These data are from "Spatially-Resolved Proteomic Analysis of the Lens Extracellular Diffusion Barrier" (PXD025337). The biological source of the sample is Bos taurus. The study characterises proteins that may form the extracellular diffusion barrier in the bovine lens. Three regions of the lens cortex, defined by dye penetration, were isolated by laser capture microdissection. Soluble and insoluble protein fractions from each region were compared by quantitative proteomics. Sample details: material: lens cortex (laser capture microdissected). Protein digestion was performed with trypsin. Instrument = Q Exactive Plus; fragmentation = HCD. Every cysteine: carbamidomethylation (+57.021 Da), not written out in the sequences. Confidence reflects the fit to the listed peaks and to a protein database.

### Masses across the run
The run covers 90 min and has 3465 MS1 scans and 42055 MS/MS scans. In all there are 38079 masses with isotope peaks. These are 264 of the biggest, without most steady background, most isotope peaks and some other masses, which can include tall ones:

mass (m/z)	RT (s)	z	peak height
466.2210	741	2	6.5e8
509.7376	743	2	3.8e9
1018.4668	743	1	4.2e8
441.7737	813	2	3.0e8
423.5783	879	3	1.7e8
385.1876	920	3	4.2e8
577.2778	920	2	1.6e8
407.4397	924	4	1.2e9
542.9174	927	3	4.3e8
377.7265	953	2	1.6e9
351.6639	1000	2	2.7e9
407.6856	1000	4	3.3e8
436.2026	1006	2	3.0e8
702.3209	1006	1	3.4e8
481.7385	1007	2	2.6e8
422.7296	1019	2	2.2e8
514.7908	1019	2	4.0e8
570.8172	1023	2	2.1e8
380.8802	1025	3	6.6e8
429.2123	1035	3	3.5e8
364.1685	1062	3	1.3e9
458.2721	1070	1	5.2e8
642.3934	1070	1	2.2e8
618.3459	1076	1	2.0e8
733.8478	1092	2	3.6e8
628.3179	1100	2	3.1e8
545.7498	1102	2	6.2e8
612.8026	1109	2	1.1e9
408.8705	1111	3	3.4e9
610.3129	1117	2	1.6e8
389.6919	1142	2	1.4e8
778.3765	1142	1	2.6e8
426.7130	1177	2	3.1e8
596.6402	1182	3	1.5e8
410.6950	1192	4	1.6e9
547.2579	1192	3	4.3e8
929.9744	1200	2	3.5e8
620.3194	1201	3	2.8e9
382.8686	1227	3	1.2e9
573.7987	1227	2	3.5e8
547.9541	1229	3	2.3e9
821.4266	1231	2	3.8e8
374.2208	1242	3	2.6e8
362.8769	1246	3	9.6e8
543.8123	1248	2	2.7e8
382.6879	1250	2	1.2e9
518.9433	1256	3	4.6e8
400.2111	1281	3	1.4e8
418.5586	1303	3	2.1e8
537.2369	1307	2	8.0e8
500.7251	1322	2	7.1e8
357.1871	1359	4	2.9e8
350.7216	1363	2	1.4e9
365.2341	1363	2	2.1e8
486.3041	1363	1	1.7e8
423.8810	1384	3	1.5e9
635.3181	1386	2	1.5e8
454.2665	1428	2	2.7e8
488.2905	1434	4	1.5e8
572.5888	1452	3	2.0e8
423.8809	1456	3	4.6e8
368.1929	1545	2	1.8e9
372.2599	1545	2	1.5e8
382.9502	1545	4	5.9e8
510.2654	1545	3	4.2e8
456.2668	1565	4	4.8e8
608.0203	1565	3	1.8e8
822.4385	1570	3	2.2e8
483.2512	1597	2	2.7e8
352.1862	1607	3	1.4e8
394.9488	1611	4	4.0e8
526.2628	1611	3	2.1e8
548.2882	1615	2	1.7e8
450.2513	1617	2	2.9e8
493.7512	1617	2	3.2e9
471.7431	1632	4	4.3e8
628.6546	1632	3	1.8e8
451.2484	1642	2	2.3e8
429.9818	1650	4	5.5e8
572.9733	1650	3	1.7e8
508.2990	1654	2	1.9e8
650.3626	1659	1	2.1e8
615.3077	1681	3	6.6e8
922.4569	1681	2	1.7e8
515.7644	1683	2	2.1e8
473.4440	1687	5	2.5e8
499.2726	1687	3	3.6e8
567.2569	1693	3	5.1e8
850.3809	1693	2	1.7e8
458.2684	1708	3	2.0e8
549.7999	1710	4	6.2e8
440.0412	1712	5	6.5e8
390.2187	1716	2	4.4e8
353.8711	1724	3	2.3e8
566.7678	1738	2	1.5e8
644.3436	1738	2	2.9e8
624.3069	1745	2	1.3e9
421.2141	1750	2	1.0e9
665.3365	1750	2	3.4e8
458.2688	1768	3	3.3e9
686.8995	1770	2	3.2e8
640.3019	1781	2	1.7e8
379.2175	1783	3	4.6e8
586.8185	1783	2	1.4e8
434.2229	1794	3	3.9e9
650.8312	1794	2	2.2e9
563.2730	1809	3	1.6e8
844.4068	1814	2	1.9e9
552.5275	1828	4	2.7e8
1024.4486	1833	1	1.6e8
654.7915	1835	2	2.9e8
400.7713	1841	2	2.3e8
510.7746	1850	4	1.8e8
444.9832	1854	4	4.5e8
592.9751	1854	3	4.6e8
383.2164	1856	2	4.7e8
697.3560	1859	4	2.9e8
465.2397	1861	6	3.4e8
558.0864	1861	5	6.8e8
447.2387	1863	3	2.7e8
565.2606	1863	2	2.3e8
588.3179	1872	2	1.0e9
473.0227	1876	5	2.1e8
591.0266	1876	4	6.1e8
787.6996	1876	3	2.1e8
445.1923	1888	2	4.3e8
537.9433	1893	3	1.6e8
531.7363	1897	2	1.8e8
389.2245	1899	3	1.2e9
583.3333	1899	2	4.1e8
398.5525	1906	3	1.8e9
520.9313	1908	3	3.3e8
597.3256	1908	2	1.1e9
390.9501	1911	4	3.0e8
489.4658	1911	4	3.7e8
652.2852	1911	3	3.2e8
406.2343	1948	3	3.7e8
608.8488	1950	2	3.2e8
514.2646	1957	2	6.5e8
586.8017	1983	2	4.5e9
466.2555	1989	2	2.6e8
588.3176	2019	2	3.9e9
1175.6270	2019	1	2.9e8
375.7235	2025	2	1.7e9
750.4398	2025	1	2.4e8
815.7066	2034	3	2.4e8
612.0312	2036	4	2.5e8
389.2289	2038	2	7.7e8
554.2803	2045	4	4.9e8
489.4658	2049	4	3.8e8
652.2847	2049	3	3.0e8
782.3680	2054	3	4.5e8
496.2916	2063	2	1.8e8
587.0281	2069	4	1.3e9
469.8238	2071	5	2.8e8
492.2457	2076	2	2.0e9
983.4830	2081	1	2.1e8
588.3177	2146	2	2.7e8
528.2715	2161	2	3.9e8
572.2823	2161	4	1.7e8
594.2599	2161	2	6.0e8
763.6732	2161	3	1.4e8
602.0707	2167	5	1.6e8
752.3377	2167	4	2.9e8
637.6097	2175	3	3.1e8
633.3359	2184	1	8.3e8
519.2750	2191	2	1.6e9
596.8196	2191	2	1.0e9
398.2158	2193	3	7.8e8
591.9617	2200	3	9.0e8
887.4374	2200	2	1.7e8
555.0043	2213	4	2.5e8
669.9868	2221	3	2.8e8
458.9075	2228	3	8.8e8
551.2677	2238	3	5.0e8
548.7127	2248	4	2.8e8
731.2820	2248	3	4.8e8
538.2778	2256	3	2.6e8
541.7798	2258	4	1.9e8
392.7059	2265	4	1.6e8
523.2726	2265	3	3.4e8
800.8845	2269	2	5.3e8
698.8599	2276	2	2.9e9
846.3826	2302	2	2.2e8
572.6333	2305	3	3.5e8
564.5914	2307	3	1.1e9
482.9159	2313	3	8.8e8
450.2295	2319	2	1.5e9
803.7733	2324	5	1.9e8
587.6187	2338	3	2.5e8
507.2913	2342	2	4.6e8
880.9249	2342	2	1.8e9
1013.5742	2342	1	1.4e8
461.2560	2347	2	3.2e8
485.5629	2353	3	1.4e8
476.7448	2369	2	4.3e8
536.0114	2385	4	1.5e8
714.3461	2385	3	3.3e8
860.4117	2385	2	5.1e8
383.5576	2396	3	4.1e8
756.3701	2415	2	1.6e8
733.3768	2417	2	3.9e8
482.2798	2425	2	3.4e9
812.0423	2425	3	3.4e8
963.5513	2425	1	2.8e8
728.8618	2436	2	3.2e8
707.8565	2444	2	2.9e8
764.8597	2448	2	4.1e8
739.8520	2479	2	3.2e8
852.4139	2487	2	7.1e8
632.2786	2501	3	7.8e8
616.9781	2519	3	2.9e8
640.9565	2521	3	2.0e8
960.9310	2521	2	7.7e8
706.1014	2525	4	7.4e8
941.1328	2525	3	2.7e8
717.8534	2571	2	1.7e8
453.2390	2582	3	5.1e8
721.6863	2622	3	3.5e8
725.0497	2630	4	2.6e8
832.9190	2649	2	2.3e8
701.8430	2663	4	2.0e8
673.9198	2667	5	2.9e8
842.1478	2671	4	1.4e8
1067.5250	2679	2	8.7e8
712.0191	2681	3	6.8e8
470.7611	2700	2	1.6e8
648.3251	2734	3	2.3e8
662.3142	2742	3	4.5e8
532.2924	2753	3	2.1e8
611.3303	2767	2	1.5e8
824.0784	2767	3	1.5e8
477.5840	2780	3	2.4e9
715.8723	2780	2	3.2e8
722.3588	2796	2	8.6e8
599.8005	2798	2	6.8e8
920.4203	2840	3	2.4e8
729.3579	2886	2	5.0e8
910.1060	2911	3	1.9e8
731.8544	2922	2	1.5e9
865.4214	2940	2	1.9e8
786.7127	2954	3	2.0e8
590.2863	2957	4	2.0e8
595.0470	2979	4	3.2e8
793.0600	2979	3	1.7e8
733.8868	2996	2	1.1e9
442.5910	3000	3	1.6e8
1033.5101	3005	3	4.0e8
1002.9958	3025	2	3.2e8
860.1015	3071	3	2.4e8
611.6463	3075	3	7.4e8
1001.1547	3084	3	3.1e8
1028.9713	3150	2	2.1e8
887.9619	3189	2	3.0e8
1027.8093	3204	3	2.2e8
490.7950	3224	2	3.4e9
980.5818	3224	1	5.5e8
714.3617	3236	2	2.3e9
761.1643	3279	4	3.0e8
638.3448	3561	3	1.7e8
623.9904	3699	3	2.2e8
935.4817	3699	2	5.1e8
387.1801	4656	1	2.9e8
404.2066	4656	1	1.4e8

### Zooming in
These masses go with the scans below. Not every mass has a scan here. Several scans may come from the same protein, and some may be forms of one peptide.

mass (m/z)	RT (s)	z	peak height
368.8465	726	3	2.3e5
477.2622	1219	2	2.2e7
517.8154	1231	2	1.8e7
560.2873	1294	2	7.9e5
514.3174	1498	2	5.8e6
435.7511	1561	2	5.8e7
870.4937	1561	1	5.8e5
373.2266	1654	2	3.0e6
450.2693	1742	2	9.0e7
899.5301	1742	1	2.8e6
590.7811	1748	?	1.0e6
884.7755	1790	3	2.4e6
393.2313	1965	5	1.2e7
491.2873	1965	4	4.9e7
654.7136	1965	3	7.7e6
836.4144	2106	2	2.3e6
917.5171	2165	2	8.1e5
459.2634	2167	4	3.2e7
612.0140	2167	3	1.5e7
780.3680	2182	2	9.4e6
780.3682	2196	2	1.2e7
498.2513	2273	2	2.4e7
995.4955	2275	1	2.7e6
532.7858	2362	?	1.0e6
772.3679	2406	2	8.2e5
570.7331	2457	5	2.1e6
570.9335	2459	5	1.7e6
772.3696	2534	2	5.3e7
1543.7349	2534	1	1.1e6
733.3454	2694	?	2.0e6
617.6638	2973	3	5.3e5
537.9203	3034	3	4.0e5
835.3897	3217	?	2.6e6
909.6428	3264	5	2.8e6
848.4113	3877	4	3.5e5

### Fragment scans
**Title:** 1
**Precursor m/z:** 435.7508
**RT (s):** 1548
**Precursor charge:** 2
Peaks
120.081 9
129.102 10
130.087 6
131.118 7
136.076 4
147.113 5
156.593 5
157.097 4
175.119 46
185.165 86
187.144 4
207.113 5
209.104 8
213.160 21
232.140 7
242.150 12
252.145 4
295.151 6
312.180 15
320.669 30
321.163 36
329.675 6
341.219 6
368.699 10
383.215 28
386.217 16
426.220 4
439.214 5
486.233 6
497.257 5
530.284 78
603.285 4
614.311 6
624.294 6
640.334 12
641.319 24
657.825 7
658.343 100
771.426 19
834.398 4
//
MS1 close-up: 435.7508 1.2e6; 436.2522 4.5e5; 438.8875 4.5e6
Leading candidate: VLQFAHR, confident, 99%
From: Galectin (GRIFIN, E1BEM8)
Peak labels:
- 175.119: y1
- 312.180: y2
- 383.215: y3
- 530.284: y4
- 658.343: y5
- 329.675: y5^2
- 771.426: y6
- 386.217: y6^2
- 213.160: b2
- 341.219: b3
- 295.151: y2-17
- 641.319: y5-17
- 321.163: y5-17^2
- 185.165: a2
- 209.104: internal AH
- 242.150: internal LQ
- 120.081: imm F

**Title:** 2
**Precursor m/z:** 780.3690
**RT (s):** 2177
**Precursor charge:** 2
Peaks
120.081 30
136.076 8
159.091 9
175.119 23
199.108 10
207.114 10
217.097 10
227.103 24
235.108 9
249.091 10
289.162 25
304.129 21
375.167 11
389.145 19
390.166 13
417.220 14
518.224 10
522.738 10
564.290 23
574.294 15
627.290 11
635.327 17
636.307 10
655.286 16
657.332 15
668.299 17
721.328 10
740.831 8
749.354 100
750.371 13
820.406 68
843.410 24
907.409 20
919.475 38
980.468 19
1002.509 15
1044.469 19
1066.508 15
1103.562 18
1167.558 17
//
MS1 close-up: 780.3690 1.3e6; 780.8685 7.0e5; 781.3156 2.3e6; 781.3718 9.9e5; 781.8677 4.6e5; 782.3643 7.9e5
Leading candidate: FSSATM(+15.99)VANAFQGGR, confident, 99%
From: Galectin (GRIFIN, E1BEM8)
Peak labels:
- 175.119: y1
- 289.162: y3
- 417.220: y4
- 564.290: y5
- 635.327: y6
- 820.406: y8
- 919.475: y9
- 1066.508: y10
- 1167.558: y11
- 235.108: b2
- 1002.509: y10-64
- 1103.562: y11-64
- 217.097: b2-18
- 304.129: b3-18
- 375.167: b4-18
- 207.114: a2
- 249.091: internal TM(+15.99)
- 120.081: imm F

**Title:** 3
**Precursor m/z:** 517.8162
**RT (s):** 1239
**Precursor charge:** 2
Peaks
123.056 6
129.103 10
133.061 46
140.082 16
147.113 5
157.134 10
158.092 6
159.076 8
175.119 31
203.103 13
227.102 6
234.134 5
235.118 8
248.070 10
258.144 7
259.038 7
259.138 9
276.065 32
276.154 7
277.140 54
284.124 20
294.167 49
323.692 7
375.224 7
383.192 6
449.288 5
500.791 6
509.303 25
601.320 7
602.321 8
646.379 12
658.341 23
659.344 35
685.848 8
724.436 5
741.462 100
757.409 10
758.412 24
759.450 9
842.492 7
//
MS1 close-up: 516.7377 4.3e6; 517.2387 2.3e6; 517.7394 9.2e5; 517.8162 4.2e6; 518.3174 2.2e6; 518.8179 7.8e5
Leading candidate: HRPLAAITR, confident, 99%
From: Galectin (GRIFIN, E1BEM8)
Peak labels:
- 175.119: y1
- 741.462: y7
- 449.288: y8^2
- 294.167: b2
- 646.379: b6
- 323.692: b6^2
- 158.092: y1-17
- 259.138: y2-17
- 724.436: y7-17
- 276.154: b2-18
- 277.140: b2-17
- 842.492: b8-18
- 509.303: p-17^2
Apparently also in the isolation window: DCVGPEVEK, charge 2, m/z 516.74; its peaks: y1 147.113, b2 276.065, y3 375.224, y5 601.320, y6 658.341, y7 757.409

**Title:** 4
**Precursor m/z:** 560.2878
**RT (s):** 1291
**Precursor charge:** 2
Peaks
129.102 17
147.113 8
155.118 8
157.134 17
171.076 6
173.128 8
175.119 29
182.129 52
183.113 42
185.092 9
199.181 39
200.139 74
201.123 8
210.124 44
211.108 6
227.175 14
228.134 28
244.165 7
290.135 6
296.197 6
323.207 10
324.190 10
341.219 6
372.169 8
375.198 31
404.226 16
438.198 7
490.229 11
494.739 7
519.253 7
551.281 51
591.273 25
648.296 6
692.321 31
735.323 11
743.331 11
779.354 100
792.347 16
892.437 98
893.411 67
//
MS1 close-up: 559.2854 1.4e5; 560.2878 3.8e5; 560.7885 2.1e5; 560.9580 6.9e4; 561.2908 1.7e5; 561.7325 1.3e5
Leading candidate: QVISTTDAER, confident, 98%
From: Phosphoacetylglucosamine mutase (PGM3, A0A3Q1LUV2)
Peak labels:
- 175.119: y1
- 375.198: y3
- 490.229: y4
- 591.273: y5
- 692.321: y6
- 779.354: y7
- 892.437: y8
- 228.134: b2
- 341.219: b3
- 210.124: b2-18
- 211.108: b2-17
- 323.207: b3-18
- 324.190: b3-17
- 200.139: a2
- 551.281: p-18^2
- 173.128: internal IS-28
- 183.113: internal IS-18
- 201.123: internal IS
- 290.135: internal STT

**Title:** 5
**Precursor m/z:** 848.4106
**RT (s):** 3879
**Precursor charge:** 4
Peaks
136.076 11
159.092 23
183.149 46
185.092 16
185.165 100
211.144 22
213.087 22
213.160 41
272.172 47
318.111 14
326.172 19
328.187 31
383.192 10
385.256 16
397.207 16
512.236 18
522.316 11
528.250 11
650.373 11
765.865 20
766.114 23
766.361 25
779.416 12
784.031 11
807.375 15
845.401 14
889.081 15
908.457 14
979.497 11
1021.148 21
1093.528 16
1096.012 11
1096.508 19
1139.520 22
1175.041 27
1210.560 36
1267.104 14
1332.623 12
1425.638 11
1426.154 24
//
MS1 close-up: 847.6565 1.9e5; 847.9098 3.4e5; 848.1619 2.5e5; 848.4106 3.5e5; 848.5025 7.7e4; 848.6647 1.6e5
Leading candidate: LVDPLGEMLAASWEEHATCLANAEEQHLPR picked at isotope +3, confident, 99%
From: Phosphoacetylglucosamine mutase (PGM3, A0A3Q1LUV2)
Peak labels:
- 272.172: y2
- 385.256: y3
- 522.316: y4
- 650.373: y5
- 779.416: y6
- 908.457: y7
- 979.497: y8
- 1093.528: y9
- 1096.012: y18^2
- 1139.520: y19^2
- 1175.041: y20^2
- 1210.560: y21^2
- 807.375: y21^3
- 1267.104: y22^2
- 1332.623: y23^2
- 1425.638: y25^2
- 765.865: y27^4
- 213.160: b2
- 328.187: b3
- 185.165: a2
- 183.149: internal PL-28
- 185.092: internal DP-28
- 211.144: internal PL
- 213.087: internal DP
- 318.111: internal GEM
- 326.172: internal DPL
- 383.192: internal DPLG
- 397.207: internal PLGE
- 528.250: internal PLGEM
- 159.092: imm W
- 766.114: y27^4 M+1
- 766.361: y27^4 M+2
- 1096.508: y18^2 M+1

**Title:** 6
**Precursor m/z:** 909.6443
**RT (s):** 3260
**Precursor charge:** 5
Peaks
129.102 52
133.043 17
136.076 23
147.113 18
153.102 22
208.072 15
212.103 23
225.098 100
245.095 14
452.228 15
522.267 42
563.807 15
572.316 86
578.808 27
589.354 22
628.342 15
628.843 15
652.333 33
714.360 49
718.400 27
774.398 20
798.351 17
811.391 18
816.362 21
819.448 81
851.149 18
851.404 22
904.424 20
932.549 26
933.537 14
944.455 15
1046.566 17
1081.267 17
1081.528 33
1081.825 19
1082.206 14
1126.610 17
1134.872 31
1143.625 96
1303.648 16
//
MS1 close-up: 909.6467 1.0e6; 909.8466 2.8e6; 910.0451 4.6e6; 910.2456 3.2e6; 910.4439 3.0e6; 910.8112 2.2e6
Leading candidate: unknown

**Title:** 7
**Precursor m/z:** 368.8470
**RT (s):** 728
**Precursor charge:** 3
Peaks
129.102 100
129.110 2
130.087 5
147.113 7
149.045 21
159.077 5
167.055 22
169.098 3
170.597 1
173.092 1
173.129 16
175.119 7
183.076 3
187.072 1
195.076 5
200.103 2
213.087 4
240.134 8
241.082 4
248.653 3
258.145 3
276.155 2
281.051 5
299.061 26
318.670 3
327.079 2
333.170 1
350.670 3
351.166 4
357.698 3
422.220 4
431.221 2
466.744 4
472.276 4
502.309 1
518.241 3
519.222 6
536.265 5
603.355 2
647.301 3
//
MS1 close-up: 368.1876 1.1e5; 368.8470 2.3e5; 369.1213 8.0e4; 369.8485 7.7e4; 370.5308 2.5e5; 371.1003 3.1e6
Leading candidate: GDAEETAQRK, fairly confident, 90%
From: Protein 4.1 (EPB41L2, A0A3Q1LWK1)
Peak labels:
- 147.113: y1
- 502.309: y4
- 603.355: y5
- 431.221: y7^2
- 466.744: y8^2
- 129.102: y1-18
- 130.087: y1-17
- 357.698: y6-18^2
- 422.220: y7-18^2

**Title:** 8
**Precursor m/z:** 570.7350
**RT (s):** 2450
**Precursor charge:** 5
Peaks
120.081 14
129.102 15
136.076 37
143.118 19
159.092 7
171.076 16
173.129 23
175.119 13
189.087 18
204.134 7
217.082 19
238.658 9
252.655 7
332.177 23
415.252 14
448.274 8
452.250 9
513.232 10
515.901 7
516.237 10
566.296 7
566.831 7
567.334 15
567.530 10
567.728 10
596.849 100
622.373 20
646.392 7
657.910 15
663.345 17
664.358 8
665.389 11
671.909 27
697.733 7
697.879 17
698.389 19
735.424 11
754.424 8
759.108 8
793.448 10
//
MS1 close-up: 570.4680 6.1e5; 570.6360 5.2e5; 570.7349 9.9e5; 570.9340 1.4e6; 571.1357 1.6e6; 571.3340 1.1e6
Leading candidate: HRPLAAITRVQVLSDHRLAQVELAR, fairly confident, 90%
From: Galectin (GRIFIN, E1BEM8)
Peak labels:
- 175.119: y1
- 596.849: y10^2
- 697.879: y12^2
- 754.424: y13^2
- 697.733: y18^3
- 735.424: y19^3
- 759.108: y20^3
- 252.655: b4^2
- 622.373: b11^2
- 415.252: b11^3
- 671.909: b12^2
- 448.274: b12^3
- 698.389: y6-17

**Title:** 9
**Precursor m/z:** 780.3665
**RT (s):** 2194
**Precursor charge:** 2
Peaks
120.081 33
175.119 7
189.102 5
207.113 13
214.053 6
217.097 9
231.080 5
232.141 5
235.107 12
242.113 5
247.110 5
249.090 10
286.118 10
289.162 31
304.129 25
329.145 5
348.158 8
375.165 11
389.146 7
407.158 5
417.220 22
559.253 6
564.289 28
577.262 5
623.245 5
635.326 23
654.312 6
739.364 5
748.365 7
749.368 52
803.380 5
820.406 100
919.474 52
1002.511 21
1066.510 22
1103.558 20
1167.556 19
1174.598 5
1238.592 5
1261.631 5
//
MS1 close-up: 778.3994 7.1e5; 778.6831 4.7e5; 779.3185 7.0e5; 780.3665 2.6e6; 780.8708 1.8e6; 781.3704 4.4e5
The same precursor as scan 2 and at about the same time. Shared peaks include that scan's y3, y4, y5, y6, y8, y9, y10 and y11.
Leading candidate: FSSATM(+15.99)VANAFQGGR, confident, 99%
From: Galectin (GRIFIN, E1BEM8)
Peak labels:
- 175.119: y1
- 232.141: y2
- 289.162: y3
- 417.220: y4
- 564.289: y5
- 635.326: y6
- 749.368: y7
- 820.406: y8
- 919.474: y9
- 1066.510: y10
- 1167.556: y11
- 1238.592: y12
- 235.107: b2
- 803.380: y8-17
- 1002.511: y10-64
- 1103.558: y11-64
- 1174.598: y12-64
- 1261.631: y13-64
- 654.312: y13-18^2
- 217.097: b2-18
- 304.129: b3-18
- 375.165: b4-18
- 577.262: b6-64
- 623.245: b6-18
- 207.113: a2
- 748.365: p-64^2
- 231.080: internal TM(+15.99)-18
- 247.110: internal M(+15.99)V
- 249.090: internal TM(+15.99)
- 348.158: internal TM(+15.99)V
- 407.158: internal SATM(+15.99)
- 120.081: imm F

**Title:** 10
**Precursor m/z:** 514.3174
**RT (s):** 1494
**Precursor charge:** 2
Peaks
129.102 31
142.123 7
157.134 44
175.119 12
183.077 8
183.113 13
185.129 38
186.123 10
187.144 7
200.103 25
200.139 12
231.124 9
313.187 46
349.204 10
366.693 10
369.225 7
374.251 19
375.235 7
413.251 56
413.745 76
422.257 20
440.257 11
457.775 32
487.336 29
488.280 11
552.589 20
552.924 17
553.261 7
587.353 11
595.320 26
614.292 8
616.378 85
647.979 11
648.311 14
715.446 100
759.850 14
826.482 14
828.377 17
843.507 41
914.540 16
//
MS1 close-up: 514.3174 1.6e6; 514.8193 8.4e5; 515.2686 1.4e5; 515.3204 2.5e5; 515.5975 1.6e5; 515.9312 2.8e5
Leading candidate: LAQVELARK, confident, 99%
From: Galectin (GRIFIN, E1BEM8)
Peak labels:
- 374.251: y3
- 487.336: y4
- 616.378: y5
- 715.446: y6
- 843.507: y7
- 422.257: y7^2
- 914.540: y8
- 457.775: y8^2
- 185.129: b2
- 313.187: b3
- 129.102: y1-18
- 826.482: y7-17
- 413.251: y7-18^2
- 413.745: y7-17^2
- 157.134: a2
- 200.103: internal AQ

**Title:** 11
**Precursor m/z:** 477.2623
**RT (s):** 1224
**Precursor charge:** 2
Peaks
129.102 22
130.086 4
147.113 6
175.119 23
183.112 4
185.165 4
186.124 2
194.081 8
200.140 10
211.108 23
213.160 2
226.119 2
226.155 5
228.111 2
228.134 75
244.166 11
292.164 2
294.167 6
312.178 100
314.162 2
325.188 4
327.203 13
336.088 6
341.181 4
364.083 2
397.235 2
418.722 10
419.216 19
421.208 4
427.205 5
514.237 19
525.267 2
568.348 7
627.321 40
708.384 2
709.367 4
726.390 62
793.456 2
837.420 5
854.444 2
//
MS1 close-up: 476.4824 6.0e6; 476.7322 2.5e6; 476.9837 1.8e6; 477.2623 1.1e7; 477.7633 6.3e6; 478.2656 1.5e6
Leading candidate: VQVLSDHR, confident, 99%
From: Galectin (GRIFIN, E1BEM8)
Peak labels:
- 175.119: y1
- 312.178: y2
- 427.205: y3
- 514.237: y4
- 627.321: y5
- 314.162: y5^2
- 726.390: y6
- 854.444: y7
- 228.134: b2
- 327.203: b3
- 294.167: y2-18
- 708.384: y6-18
- 709.367: y6-17
- 837.420: y7-17
- 418.722: y7-18^2
- 419.216: y7-17^2
- 211.108: b2-17
- 200.140: a2
- 185.165: internal VL-28
- 213.160: internal VL

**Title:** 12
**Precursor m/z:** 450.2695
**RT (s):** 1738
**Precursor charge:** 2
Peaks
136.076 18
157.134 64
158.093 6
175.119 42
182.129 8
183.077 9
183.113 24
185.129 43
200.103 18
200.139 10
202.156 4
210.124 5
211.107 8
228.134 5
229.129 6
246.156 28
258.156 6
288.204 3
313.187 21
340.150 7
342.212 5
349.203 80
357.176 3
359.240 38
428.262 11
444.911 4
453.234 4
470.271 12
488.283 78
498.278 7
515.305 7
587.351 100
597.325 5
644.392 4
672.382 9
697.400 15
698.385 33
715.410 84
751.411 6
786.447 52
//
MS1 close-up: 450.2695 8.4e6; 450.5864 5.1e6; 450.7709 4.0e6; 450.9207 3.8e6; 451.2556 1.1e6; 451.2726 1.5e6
Against scan 10, this peptide measures about 128.10 Da lighter. The peaks in common include that scan's b2 and b3. Moved by the same mass: scan 10's y3 to 246.156 (y2 here), y4 to 359.240 (y3 here), y5 to 488.283 (y4 here), y6 to 587.351 (y5 here), y7 to 715.410 (y6 here).
Leading candidate: LAQVELAR, confident, 99%
From: Galectin (GRIFIN, E1BEM8)
Peak labels:
- 175.119: y1
- 246.156: y2
- 359.240: y3
- 488.283: y4
- 587.351: y5
- 715.410: y6
- 786.447: y7
- 185.129: b2
- 313.187: b3
- 158.093: y1-17
- 229.129: y2-17
- 342.212: y3-17
- 470.271: y4-18
- 697.400: y6-18
- 698.385: y6-17
- 349.203: y6-18^2
- 157.134: a2
- 200.103: internal AQ
- 200.139: internal QV-28
- 228.134: internal QV
- 357.176: internal QVE

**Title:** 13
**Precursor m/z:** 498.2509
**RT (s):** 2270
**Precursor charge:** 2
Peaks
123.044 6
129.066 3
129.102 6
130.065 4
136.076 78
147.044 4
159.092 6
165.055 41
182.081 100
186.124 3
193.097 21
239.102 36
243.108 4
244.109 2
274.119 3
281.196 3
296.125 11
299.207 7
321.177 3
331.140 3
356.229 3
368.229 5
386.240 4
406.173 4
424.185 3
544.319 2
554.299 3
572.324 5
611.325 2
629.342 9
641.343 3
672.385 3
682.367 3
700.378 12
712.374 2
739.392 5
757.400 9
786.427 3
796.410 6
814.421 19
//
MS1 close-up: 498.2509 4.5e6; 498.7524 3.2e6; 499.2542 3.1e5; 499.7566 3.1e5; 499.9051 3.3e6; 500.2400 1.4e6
Leading candidate: KGLSWGAGGY, confident, 99%
From: Galectin (GRIFIN, E1BEM8)
Peak labels:
- 182.081: y1
- 239.102: y2
- 296.125: y3
- 424.185: y5
- 186.124: b2
- 299.207: b3
- 386.240: b4
- 572.324: b5
- 629.342: b6
- 700.378: b7
- 757.400: b8
- 814.421: b9
- 281.196: b3-18
- 368.229: b4-18
- 611.325: b6-18
- 682.367: b7-18
- 739.392: b8-18
- 796.410: b9-18
- 672.385: a7
- 786.427: a9
- 129.066: internal GA
- 243.108: internal GAGG
- 244.109: internal WG
- 274.119: internal SW
- 331.140: internal SWG
- 136.076: imm Y
- 159.092: imm W

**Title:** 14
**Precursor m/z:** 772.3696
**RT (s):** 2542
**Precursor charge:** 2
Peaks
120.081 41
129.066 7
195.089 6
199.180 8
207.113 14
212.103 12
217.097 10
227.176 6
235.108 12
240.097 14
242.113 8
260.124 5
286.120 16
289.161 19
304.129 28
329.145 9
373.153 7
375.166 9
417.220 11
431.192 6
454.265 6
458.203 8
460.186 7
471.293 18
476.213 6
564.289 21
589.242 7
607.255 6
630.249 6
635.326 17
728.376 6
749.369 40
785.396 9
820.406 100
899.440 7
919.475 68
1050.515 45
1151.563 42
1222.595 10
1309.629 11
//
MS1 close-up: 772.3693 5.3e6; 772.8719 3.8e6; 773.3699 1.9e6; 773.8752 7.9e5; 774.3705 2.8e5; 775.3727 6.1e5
Relative to scan 9, the neutral mass is about 15.99 Da lighter. The peaks in common include scan 9's b2, y3, y4, y5, y6, y7, y8 and y9. Shifted by that mass: that scan's y10 to 1050.515, y11 to 1151.563, y12 to 1222.595.
Leading candidate: FSSATMVANAFQGGR, confident, 99%
From: Galectin (GRIFIN, E1BEM8)
Peak labels:
- 289.161: y3
- 417.220: y4
- 564.289: y5
- 635.326: y6
- 749.369: y7
- 820.406: y8
- 919.475: y9
- 1050.515: y10
- 1151.563: y11
- 1222.595: y12
- 1309.629: y13
- 235.108: b2
- 217.097: b2-18
- 304.129: b3-18
- 375.166: b4-18
- 476.213: b5-18
- 607.255: b6-18
- 207.113: a2
- 242.113: internal SAT-18
- 260.124: internal SAT
- 120.081: imm F

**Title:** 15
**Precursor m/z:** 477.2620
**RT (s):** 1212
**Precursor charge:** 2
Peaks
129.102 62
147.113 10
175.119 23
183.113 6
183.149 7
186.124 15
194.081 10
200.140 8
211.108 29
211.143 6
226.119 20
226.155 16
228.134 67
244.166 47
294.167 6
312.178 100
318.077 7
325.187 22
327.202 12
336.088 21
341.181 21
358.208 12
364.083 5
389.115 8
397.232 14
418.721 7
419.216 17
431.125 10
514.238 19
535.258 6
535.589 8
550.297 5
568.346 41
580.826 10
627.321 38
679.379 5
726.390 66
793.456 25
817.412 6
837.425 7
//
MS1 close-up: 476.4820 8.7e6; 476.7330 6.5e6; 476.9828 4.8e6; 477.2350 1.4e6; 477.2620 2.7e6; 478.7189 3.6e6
Same precursor as scan 11 and at about the same time. The peaks in common include that scan's b2, b3, y1, y2, y4, y5 and y6.
Leading candidate: VQVLSDHR, confident, 98%
From: Galectin (GRIFIN, E1BEM8)
Peak labels:
- 175.119: y1
- 312.178: y2
- 514.238: y4
- 627.321: y5
- 726.390: y6
- 228.134: b2
- 327.202: b3
- 294.167: y2-18
- 837.425: y7-17
- 418.721: y7-18^2
- 419.216: y7-17^2
- 211.108: b2-17
- 200.140: a2

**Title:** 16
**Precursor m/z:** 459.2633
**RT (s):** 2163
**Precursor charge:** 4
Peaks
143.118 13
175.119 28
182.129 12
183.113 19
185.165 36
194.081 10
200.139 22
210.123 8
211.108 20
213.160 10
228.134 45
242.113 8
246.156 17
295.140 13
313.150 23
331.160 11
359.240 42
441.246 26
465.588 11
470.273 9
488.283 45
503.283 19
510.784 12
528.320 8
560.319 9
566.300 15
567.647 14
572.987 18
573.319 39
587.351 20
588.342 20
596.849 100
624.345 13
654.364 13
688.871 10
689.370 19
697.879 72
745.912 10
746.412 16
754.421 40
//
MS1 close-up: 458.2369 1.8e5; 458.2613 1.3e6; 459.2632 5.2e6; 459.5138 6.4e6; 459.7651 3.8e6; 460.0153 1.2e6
Relative to scan 11, the neutral mass is about 880.51 Da heavier. The peaks in common include that scan's b2 and y1. Shifted by that mass, divided by the ion's charge: that scan's y5^2 to 754.421 (y13^2 here).
Leading candidate: VQVLSDHRLAQVELAR, confident, 99%
From: Galectin (GRIFIN, E1BEM8)
Peak labels:
- 175.119: y1
- 246.156: y2
- 359.240: y3
- 488.283: y4
- 587.351: y5
- 528.320: y9^2
- 596.849: y10^2
- 654.364: y11^2
- 697.879: y12^2
- 465.588: y12^3
- 754.421: y13^2
- 503.283: y13^3
- 228.134: b2
- 560.319: b10^2
- 624.345: b11^2
- 470.273: y4-18
- 588.342: y10-17^2
- 688.871: y12-18^2
- 689.370: y12-17^2
- 745.912: y13-17^2
- 210.123: b2-18
- 211.108: b2-17
- 200.139: a2
- 185.165: internal VL-28
- 213.160: internal VL
- 746.412: y13-17^2 M+1

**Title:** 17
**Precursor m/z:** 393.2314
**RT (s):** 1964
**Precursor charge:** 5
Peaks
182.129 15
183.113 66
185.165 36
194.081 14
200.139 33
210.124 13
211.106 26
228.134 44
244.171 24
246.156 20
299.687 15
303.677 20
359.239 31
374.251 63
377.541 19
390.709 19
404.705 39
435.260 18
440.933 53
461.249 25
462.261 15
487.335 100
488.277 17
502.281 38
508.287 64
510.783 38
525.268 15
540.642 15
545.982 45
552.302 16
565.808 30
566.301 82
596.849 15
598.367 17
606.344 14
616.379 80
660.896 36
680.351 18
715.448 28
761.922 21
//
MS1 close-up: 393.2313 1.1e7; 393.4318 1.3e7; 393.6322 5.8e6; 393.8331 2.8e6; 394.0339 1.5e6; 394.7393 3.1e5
Against scan 16, the neutral mass is about 128.10 Da heavier. Recurring here: scan 16's b2. Moved by the same mass, divided by the ion's charge: scan 16's y2 to 374.251 (y3 here), y3 to 487.335 (y4 here), y4 to 616.379 (y5 here), y5 to 715.448 (y6 here), y10^2 to 660.896 (y11^2 here).
Leading candidate: VQVLSDHRLAQVELARK, confident, 99%
From: Galectin (GRIFIN, E1BEM8)
Peak labels:
- 374.251: y3
- 487.335: y4
- 244.171: y4^2
- 616.379: y5
- 715.448: y6
- 660.896: y11^2
- 440.933: y11^3
- 761.922: y13^2
- 508.287: y13^3
- 545.982: y14^3
- 228.134: b2
- 598.367: y5-18
- 299.687: y5-18^2
- 210.124: b2-18
- 211.106: b2-17
- 200.139: a2

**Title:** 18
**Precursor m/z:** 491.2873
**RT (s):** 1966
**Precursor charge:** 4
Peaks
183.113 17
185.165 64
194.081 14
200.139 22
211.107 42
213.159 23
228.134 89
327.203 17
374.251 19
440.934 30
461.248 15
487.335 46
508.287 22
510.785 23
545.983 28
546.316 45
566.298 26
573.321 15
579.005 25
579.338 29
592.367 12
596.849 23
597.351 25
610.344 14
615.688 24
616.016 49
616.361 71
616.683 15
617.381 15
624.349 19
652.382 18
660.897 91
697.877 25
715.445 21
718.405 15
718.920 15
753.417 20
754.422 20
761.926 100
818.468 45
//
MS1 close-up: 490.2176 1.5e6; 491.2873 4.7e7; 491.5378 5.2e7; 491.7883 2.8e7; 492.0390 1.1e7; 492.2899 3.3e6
Same neutral mass as scan 17, at another charge and at about the same time. Recurring here: that scan's y3, y4, y6, y11^2, y11^3, y13^2, y13^3 and y14^3.
Leading candidate: VQVLSDHRLAQVELARK, confident, 99%
From: Galectin (GRIFIN, E1BEM8)
Peak labels:
- 374.251: y3
- 487.335: y4
- 715.445: y6
- 592.367: y10^2
- 660.897: y11^2
- 440.934: y11^3
- 718.405: y12^2
- 761.926: y13^2
- 508.287: y13^3
- 818.468: y14^2
- 545.983: y14^3
- 579.005: y15^3
- 228.134: b2
- 327.203: b3
- 624.349: b11^2
- 652.382: y11-17^2
- 753.417: y13-17^2
- 211.107: b2-17
- 200.139: a2
- 185.165: internal VL-28
- 213.159: internal VL
- 546.316: y14^3 M+1
- 579.338: y15^3 M+1

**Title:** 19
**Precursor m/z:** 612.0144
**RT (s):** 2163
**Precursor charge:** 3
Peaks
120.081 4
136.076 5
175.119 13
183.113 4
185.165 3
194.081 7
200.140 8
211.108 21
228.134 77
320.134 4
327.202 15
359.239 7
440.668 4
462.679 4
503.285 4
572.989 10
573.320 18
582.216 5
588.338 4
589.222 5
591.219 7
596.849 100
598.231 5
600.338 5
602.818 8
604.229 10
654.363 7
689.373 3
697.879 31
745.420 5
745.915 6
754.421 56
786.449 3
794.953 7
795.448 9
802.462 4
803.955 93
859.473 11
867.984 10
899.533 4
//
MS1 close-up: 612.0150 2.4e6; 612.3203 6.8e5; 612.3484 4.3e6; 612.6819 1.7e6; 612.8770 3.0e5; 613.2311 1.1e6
The same neutral mass as scan 16, at another charge and at about the same time. The peaks in common include scan 16's b2, y1, y3, y10^2, y11^2, y12^2, y13^2 and y13^3.
Leading candidate: VQVLSDHRLAQVELAR, confident, 99%
From: Galectin (GRIFIN, E1BEM8)
Peak labels:
- 175.119: y1
- 359.239: y3
- 786.449: y7
- 899.533: y8
- 596.849: y10^2
- 654.363: y11^2
- 697.879: y12^2
- 754.421: y13^2
- 503.285: y13^3
- 803.955: y14^2
- 867.984: y15^2
- 228.134: b2
- 327.202: b3
- 588.338: y10-17^2
- 745.420: y13-18^2
- 795.448: y14-17^2
- 859.473: y15-17^2
- 211.108: b2-17
- 200.140: a2
- 745.915: y13-18^2 M+1

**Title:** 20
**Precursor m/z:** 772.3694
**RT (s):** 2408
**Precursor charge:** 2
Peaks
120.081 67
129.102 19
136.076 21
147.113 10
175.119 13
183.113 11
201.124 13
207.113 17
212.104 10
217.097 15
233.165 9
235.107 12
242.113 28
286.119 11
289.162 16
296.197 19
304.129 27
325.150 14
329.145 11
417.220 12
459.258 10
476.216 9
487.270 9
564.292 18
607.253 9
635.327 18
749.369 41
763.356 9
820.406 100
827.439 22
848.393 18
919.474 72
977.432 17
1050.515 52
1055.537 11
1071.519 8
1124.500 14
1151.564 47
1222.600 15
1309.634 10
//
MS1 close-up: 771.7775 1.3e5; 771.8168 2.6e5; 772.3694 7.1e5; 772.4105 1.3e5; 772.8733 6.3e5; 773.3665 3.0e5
The same precursor as scan 14, but 2 min earlier. Shared peaks include that scan's y6, y7, y8, y9, y10, y11, y12 and y13.
Leading candidate: FSSATMVANAFQGGR, confident, 99%
From: Galectin (GRIFIN, E1BEM8)
Peak labels:
- 175.119: y1
- 289.162: y3
- 417.220: y4
- 564.292: y5
- 635.327: y6
- 749.369: y7
- 820.406: y8
- 919.474: y9
- 1050.515: y10
- 1151.564: y11
- 1222.600: y12
- 1309.634: y13
- 235.107: b2
- 217.097: b2-18
- 304.129: b3-18
- 476.216: b5-18
- 607.253: b6-18
- 207.113: a2
- 120.081: imm F

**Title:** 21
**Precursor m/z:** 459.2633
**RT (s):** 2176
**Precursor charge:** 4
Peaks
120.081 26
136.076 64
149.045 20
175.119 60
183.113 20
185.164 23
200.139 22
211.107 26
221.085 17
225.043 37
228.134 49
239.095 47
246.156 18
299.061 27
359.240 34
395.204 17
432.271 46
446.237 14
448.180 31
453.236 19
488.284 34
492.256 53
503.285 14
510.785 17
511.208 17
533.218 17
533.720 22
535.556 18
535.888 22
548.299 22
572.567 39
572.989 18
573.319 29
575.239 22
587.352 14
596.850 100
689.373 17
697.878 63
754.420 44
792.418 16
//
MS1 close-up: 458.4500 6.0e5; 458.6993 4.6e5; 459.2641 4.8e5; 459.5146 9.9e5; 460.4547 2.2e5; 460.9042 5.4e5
Same precursor as scan 16 and at about the same time. The peaks in common include that scan's y2, y3, y4, y5, y10^2, y12^2, y13^2 and y13^3.
Leading candidate: VQVLSDHRLAQVELAR, confident, 99%
From: Galectin (GRIFIN, E1BEM8)
Peak labels:
- 175.119: y1
- 246.156: y2
- 359.240: y3
- 488.284: y4
- 587.352: y5
- 596.850: y10^2
- 697.878: y12^2
- 754.420: y13^2
- 503.285: y13^3
- 228.134: b2
- 689.373: y12-17^2
- 211.107: b2-17
- 200.139: a2

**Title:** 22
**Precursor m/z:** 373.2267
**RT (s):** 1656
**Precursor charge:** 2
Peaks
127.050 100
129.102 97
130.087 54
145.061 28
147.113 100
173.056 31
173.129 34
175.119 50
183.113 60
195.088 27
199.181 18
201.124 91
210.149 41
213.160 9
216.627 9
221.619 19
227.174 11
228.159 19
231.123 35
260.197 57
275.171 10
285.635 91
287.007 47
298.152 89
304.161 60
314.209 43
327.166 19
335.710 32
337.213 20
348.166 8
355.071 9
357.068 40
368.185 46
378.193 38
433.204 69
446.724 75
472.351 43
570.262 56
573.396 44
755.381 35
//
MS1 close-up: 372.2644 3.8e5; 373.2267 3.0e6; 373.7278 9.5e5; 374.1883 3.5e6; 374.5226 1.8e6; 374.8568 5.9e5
Leading candidate: GDTVLLK, tentative, 60%
From: Transitional endoplasmic reticulum ATPase (VCP, Q3ZBT1) (or a close relative), if the peptide is right
Peak labels:
- 147.113: y1
- 260.197: y2
- 472.351: y4
- 573.396: y5
- 173.056: b2
- 129.102: y1-18
- 130.087: y1-17
- 335.710: y6-18^2
- 145.061: a2
- 314.209: internal TVL

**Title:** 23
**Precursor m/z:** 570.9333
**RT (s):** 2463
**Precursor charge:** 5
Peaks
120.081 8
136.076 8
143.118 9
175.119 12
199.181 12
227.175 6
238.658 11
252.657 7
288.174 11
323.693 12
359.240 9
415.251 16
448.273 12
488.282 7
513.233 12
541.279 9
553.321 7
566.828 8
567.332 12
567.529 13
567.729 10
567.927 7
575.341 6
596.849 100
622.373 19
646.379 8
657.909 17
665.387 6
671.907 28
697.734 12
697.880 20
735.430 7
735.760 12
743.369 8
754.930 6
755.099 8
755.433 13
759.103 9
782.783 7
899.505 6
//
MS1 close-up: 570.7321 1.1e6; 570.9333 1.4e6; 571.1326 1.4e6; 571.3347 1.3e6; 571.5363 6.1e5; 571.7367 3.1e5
Leading candidate: HRPLAAITRVQVLSDHRLAQVELAR picked at isotope +1, confident, 99%
From: Galectin (GRIFIN, E1BEM8)
Peak labels:
- 175.119: y1
- 359.240: y3
- 488.282: y4
- 596.849: y10^2
- 697.880: y12^2
- 697.734: y18^3
- 735.430: y19^3
- 759.103: y20^3
- 782.783: y21^3
- 252.657: b4^2
- 575.341: b5
- 288.174: b5^2
- 646.379: b6
- 323.693: b6^2
- 622.373: b11^2
- 415.251: b11^3
- 671.907: b12^2
- 448.273: b12^3
- 553.321: b15^3
- 755.099: b20^3
- 567.332: p-17^5
- 567.529: p-17^5 M+1
- 567.729: p-17^5 M+2
- 567.927: p-17^5 M+3
- 735.760: y19^3 M+1
- 755.433: b20^3 M+1

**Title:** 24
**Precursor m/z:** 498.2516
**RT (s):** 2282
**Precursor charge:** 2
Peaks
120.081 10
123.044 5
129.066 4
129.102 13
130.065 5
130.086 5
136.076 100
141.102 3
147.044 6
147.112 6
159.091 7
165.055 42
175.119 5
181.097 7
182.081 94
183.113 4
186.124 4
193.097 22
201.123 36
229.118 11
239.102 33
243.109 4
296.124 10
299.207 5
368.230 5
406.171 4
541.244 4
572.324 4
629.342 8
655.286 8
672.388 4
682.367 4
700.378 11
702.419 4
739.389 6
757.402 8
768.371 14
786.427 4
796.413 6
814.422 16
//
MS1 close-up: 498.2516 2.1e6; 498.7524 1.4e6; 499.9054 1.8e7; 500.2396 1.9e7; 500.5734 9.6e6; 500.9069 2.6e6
Same precursor as scan 13 and at about the same time. Recurring here: scan 13's b5, b6, b7, b8, b9, y1, y2 and y3.
Leading candidate: KGLSWGAGGY, confident, 99%
From: Galectin (GRIFIN, E1BEM8)
Peak labels:
- 182.081: y1
- 239.102: y2
- 296.124: y3
- 186.124: b2
- 299.207: b3
- 572.324: b5
- 629.342: b6
- 700.378: b7
- 757.402: b8
- 814.422: b9
- 368.230: b4-18
- 682.367: b7-18
- 739.389: b8-18
- 796.413: b9-18
- 672.388: a7
- 786.427: a9
- 129.066: internal GA
- 183.113: internal LS-18
- 201.123: internal LS
- 243.109: internal GAGG
- 136.076: imm Y
- 159.091: imm W

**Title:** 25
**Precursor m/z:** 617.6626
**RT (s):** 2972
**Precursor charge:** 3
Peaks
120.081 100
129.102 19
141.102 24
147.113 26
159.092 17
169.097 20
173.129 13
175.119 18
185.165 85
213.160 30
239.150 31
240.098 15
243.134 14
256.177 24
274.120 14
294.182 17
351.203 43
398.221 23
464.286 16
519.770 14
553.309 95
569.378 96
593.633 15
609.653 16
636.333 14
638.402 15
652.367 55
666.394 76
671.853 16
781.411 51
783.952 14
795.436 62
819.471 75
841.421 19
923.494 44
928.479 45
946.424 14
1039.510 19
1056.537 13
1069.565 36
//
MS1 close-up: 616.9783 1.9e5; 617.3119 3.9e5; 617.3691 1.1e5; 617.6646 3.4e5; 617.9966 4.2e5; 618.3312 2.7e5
Leading candidate: VRPAELEQFESTIGFK, confident, 99%
From: Protein 4.1 (EPB41L2, A0A3Q1LWK1)
Peak labels:
- 147.113: y1
- 294.182: y2
- 351.203: y3
- 464.286: y4
- 652.367: y6
- 781.411: y7
- 928.479: y8
- 1056.537: y9
- 256.177: b2
- 553.309: b5
- 666.394: b6
- 795.436: b7
- 398.221: b7^2
- 923.494: b8
- 129.102: y1-18
- 1039.510: y9-17
- 519.770: y9-18^2
- 239.150: b2-17
- 120.081: b2-17^2
- 638.402: a6
- 141.102: internal PA-28
- 169.097: internal PA
- 243.134: internal EL

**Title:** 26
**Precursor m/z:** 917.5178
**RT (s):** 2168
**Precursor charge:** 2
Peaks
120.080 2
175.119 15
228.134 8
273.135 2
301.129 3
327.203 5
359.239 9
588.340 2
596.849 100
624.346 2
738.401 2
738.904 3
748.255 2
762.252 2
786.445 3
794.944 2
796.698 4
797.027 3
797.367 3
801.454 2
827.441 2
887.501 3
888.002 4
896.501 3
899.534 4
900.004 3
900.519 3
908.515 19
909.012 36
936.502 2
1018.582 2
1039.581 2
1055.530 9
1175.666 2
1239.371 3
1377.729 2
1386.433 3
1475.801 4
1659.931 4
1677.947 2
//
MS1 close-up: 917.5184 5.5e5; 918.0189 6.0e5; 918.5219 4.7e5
Same neutral mass as scan 19, at another charge and at about the same time. Recurring here: that scan's b2, b3, y1, y3, y7, y8 and y10^2.
Leading candidate: VQVLSDHRLAQVELAR, confident, 99%
From: Galectin (GRIFIN, E1BEM8)
Peak labels:
- 175.119: y1
- 359.239: y3
- 786.445: y7
- 899.534: y8
- 596.849: y10^2
- 228.134: b2
- 327.203: b3
- 624.346: b11^2
- 1475.801: b13
- 738.401: b13^2
- 794.944: b14^2
- 1659.931: b15
- 1175.666: y10-17
- 588.340: y10-17^2
- 1377.729: y12-17
- 908.515: p-18^2
- 909.012: p-17^2
- 738.904: b13^2 M+1

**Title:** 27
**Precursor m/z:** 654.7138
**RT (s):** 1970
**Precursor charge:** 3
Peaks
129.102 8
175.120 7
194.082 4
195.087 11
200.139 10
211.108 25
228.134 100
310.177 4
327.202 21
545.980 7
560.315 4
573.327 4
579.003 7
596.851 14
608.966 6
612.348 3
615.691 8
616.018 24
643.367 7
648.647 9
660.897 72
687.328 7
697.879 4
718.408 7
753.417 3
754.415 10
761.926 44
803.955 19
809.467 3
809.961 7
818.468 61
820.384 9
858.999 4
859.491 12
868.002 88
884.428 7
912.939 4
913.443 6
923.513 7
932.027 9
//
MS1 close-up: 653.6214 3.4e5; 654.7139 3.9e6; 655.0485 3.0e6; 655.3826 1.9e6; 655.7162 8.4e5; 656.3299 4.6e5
The same neutral mass as scan 18, in a different charge state and at about the same time. Shared peaks include that scan's b2, b3, y11^2, y12^2, y13^2, y14^2, y14^3 and y15^3.
Leading candidate: VQVLSDHRLAQVELARK, fairly confident, 90%
From: Galectin (GRIFIN, E1BEM8)
Peak labels:
- 660.897: y11^2
- 718.408: y12^2
- 761.926: y13^2
- 818.468: y14^2
- 545.980: y14^3
- 868.002: y15^2
- 579.003: y15^3
- 932.027: y16^2
- 228.134: b2
- 327.202: b3
- 560.315: b10^2
- 129.102: y1-18
- 753.417: y13-17^2
- 809.467: y14-18^2
- 809.961: y14-17^2
- 858.999: y15-18^2
- 859.491: y15-17^2
- 923.513: y16-17^2
- 211.108: b2-17
- 310.177: b3-17
- 200.139: a2

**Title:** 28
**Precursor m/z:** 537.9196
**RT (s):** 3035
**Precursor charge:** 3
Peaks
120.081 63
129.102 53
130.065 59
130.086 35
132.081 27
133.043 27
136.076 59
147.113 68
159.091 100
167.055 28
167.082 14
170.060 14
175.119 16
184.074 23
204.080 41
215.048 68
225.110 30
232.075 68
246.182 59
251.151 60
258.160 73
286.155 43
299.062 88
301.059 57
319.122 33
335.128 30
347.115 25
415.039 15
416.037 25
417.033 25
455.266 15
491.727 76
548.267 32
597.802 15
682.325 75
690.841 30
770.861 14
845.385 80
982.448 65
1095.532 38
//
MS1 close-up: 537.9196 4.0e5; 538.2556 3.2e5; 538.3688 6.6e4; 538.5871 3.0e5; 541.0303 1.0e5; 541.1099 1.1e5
Leading candidate: ACWVLHYFCEVK, confident, 99%
From: Importin 7 (IPO7, E1BGE5)
Peak labels:
- 147.113: y1
- 246.182: y2
- 682.325: y5
- 845.385: y6
- 982.448: y7
- 491.727: y7^2
- 1095.532: y8
- 548.267: y8^2
- 597.802: y9^2
- 690.841: y10^2
- 770.861: y11^2
- 232.075: b2
- 129.102: y1-18
- 130.086: y1-17
- 204.080: a2
- 251.151: internal LH
- 258.160: internal WV-28
- 286.155: internal WV
- 319.122: internal CW-28
- 347.115: internal CW
- 120.081: imm F
- 133.043: imm C(cam)
- 136.076: imm Y
- 159.091: imm W

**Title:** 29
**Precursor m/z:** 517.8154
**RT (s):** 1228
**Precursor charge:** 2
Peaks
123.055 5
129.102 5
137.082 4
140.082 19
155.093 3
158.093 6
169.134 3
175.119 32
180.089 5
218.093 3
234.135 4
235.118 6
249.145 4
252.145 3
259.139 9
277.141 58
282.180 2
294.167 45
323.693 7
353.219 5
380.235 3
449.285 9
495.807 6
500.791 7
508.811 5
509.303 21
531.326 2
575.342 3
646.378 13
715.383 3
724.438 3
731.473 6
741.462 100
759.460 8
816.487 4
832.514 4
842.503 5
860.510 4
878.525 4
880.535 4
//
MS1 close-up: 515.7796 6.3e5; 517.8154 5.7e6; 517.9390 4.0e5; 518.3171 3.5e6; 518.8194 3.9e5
Same precursor as scan 3 and at about the same time. Shared peaks include scan 3's b2, b6, b6^2, y1, y7 and y8^2.
Leading candidate: HRPLAAITR, confident, 99%
From: Galectin (GRIFIN, E1BEM8)
Peak labels:
- 175.119: y1
- 531.326: y5
- 741.462: y7
- 449.285: y8^2
- 294.167: b2
- 575.342: b5
- 646.378: b6
- 323.693: b6^2
- 759.460: b7
- 380.235: b7^2
- 860.510: b8
- 158.093: y1-17
- 259.139: y2-17
- 724.438: y7-17
- 880.535: y8-17
- 277.141: b2-17
- 842.503: b8-18
- 832.514: a8
- 508.811: p-18^2
- 509.303: p-17^2
- 282.180: internal PLA
- 353.219: internal PLAA

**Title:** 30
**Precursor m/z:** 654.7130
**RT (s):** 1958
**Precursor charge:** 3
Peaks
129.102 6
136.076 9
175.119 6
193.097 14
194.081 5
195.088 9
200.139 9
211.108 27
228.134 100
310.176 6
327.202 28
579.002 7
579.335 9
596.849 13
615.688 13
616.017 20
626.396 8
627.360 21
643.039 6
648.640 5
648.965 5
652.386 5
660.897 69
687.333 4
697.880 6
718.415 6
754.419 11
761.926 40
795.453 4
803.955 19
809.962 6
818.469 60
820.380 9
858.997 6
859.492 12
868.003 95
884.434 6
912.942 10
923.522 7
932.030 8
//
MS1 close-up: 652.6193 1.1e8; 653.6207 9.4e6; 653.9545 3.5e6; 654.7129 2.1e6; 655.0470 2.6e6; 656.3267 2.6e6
The same precursor as scan 27 and at about the same time. Recurring here: scan 27's b3, y11^2, y12^2, y13^2, y14^2, y15^2, y15^3 and y16^2.
Leading candidate: VQVLSDHRLAQVELARK, fairly confident, 90%
From: Galectin (GRIFIN, E1BEM8)
Peak labels:
- 660.897: y11^2
- 718.415: y12^2
- 761.926: y13^2
- 818.469: y14^2
- 868.003: y15^2
- 579.002: y15^3
- 932.030: y16^2
- 228.134: b2
- 327.202: b3
- 129.102: y1-18
- 652.386: y11-17^2
- 809.962: y14-17^2
- 858.997: y15-18^2
- 859.492: y15-17^2
- 923.522: y16-17^2
- 211.108: b2-17
- 310.176: b3-17
- 200.139: a2
- 579.335: y15^3 M+1

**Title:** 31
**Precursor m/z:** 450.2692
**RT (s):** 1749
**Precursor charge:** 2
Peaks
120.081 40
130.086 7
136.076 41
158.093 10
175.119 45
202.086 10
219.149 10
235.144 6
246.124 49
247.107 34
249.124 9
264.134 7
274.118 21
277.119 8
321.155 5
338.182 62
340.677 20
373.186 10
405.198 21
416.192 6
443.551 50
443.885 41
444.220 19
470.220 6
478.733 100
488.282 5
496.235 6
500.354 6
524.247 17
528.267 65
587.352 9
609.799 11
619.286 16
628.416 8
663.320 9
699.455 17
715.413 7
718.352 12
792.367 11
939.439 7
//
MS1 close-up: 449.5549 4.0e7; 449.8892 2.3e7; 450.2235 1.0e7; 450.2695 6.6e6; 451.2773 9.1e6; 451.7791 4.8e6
The same precursor as scan 12 and at about the same time. The peaks in common include scan 12's y1, y4, y5 and y6.
Leading candidate: LAQVELAR, fairly confident, 90%
From: Galectin (GRIFIN, E1BEM8)
Peak labels:
- 175.119: y1
- 488.282: y4
- 587.352: y5
- 715.413: y6
- 158.093: y1-17

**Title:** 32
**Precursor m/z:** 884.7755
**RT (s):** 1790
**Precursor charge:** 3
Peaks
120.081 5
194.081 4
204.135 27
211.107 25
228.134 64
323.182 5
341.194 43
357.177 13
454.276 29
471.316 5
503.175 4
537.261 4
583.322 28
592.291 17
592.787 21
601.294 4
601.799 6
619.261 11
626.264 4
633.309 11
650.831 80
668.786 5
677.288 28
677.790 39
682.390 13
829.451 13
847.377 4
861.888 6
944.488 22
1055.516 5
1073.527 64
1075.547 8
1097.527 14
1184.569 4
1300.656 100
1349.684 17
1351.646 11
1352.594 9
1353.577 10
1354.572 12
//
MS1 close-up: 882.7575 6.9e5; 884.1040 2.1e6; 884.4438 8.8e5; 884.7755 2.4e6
Leading candidate: NLINQT(+79.97)TAKATLTQMLNVIFT(+79.97)R picked at isotope +1, doubtful, 35%; NLINQTTAKAT(+79.97)LTQMLNVIFT(+79.97)R picked at isotope +1, doubtful, 15%; NLINQTT(+79.97)AKATLTQMLNVIFT(+79.97)R picked at isotope +1, doubtful, 10%
The fragments leave the site open.
From: ADP ribosylation factor guanine nucleotide exchange factor 2 (ARFGEF2, A0AAA9SU45), if the peptide is right
Peak labels (top candidate):
- 1073.527: y8
- 537.261: y8^2
- 601.294: y9^2
- 944.488: y16^2
- 228.134: b2
- 583.322: b5
- 1349.684: b12
- 1055.516: y8-18
- 1184.569: y9-17
- 592.291: y9-18^2
- 592.787: y9-17^2
- 211.107: b2-17
- 847.377: b7-18
- 120.081: imm F
- 601.799: y9^2 M+1

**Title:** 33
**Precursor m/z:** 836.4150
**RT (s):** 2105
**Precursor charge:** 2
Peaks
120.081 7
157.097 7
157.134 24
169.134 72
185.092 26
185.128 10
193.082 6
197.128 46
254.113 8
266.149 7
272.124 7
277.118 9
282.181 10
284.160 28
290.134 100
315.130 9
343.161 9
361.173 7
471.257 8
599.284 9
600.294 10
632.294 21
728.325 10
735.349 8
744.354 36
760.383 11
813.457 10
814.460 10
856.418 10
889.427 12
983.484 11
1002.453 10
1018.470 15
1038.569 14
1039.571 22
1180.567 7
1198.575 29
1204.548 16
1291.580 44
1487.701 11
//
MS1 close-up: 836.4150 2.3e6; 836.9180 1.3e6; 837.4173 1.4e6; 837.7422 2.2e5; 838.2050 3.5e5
Leading candidate: no reliable match

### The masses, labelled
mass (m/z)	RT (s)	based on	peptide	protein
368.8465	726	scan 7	GDAEETAQRK	EPB41L2
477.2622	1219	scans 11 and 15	VQVLSDHR	GRIFIN
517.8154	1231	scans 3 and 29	HRPLAAITR	GRIFIN
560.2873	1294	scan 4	QVISTTDAER	PGM3
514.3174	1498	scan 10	LAQVELARK	GRIFIN
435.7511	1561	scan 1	VLQFAHR	GRIFIN
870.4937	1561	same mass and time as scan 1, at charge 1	VLQFAHR	GRIFIN
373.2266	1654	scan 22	GDTVLLK (uncertain)	VCP (or a close relative), if the peptide is right
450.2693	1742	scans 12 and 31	LAQVELAR	GRIFIN
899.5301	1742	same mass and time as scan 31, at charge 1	LAQVELAR	GRIFIN
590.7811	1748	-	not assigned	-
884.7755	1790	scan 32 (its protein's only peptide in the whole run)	NLINQT(+79.97)TAKATLTQMLNVIFT(+79.97)R picked at isotope +1 (only a guess)	ARFGEF2, if the peptide is right (rests on one peptide)
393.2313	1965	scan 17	VQVLSDHRLAQVELARK	GRIFIN
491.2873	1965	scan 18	VQVLSDHRLAQVELARK	GRIFIN
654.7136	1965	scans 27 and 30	VQVLSDHRLAQVELARK	GRIFIN
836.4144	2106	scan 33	not assigned	-
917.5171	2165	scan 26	VQVLSDHRLAQVELAR	GRIFIN
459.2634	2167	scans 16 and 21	VQVLSDHRLAQVELAR	GRIFIN
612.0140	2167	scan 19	VQVLSDHRLAQVELAR	GRIFIN
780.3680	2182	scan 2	FSSATM(+15.99)VANAFQGGR	GRIFIN
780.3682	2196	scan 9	FSSATM(+15.99)VANAFQGGR	GRIFIN
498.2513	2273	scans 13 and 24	KGLSWGAGGY	GRIFIN
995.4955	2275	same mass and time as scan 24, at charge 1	KGLSWGAGGY	GRIFIN
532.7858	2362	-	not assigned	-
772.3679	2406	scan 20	FSSATMVANAFQGGR	GRIFIN
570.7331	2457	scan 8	HRPLAAITRVQVLSDHRLAQVELAR	GRIFIN
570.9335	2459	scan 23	HRPLAAITRVQVLSDHRLAQVELAR picked at isotope +1	GRIFIN
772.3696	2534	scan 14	FSSATMVANAFQGGR	GRIFIN
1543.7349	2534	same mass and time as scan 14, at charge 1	FSSATMVANAFQGGR	GRIFIN
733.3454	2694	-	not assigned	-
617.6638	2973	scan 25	VRPAELEQFESTIGFK	EPB41L2
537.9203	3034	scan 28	ACWVLHYFCEVK	IPO7
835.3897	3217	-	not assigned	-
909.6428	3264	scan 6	not assigned	-
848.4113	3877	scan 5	LVDPLGEMLAASWEEHATCLANAEEQHLPR picked at isotope +3	PGM3

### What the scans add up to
- Scans 1, 2, 3, 8, 9, 10, 11, 12, 13, 14, 15, 16, 17, 18, 19, 20, 21, 23, 24, 26, 27, 29, 30 and 31: 10 peptides of Galectin (GRIFIN, E1BEM8). These scans cover residues 51-65 and 103-144 of its 144 residues.
- Scans 4 and 5: 2 peptides of Phosphoacetylglucosamine mutase (PGM3, A0A3Q1LUV2). These scans cover residues 256-285 and 641-650 of its 723 residues.
- Scans 7 and 25: 2 peptides of Protein 4.1 (EPB41L2, A0A3Q1LWK1). These scans cover residues 127-136 and 447-462 of its 1046 residues.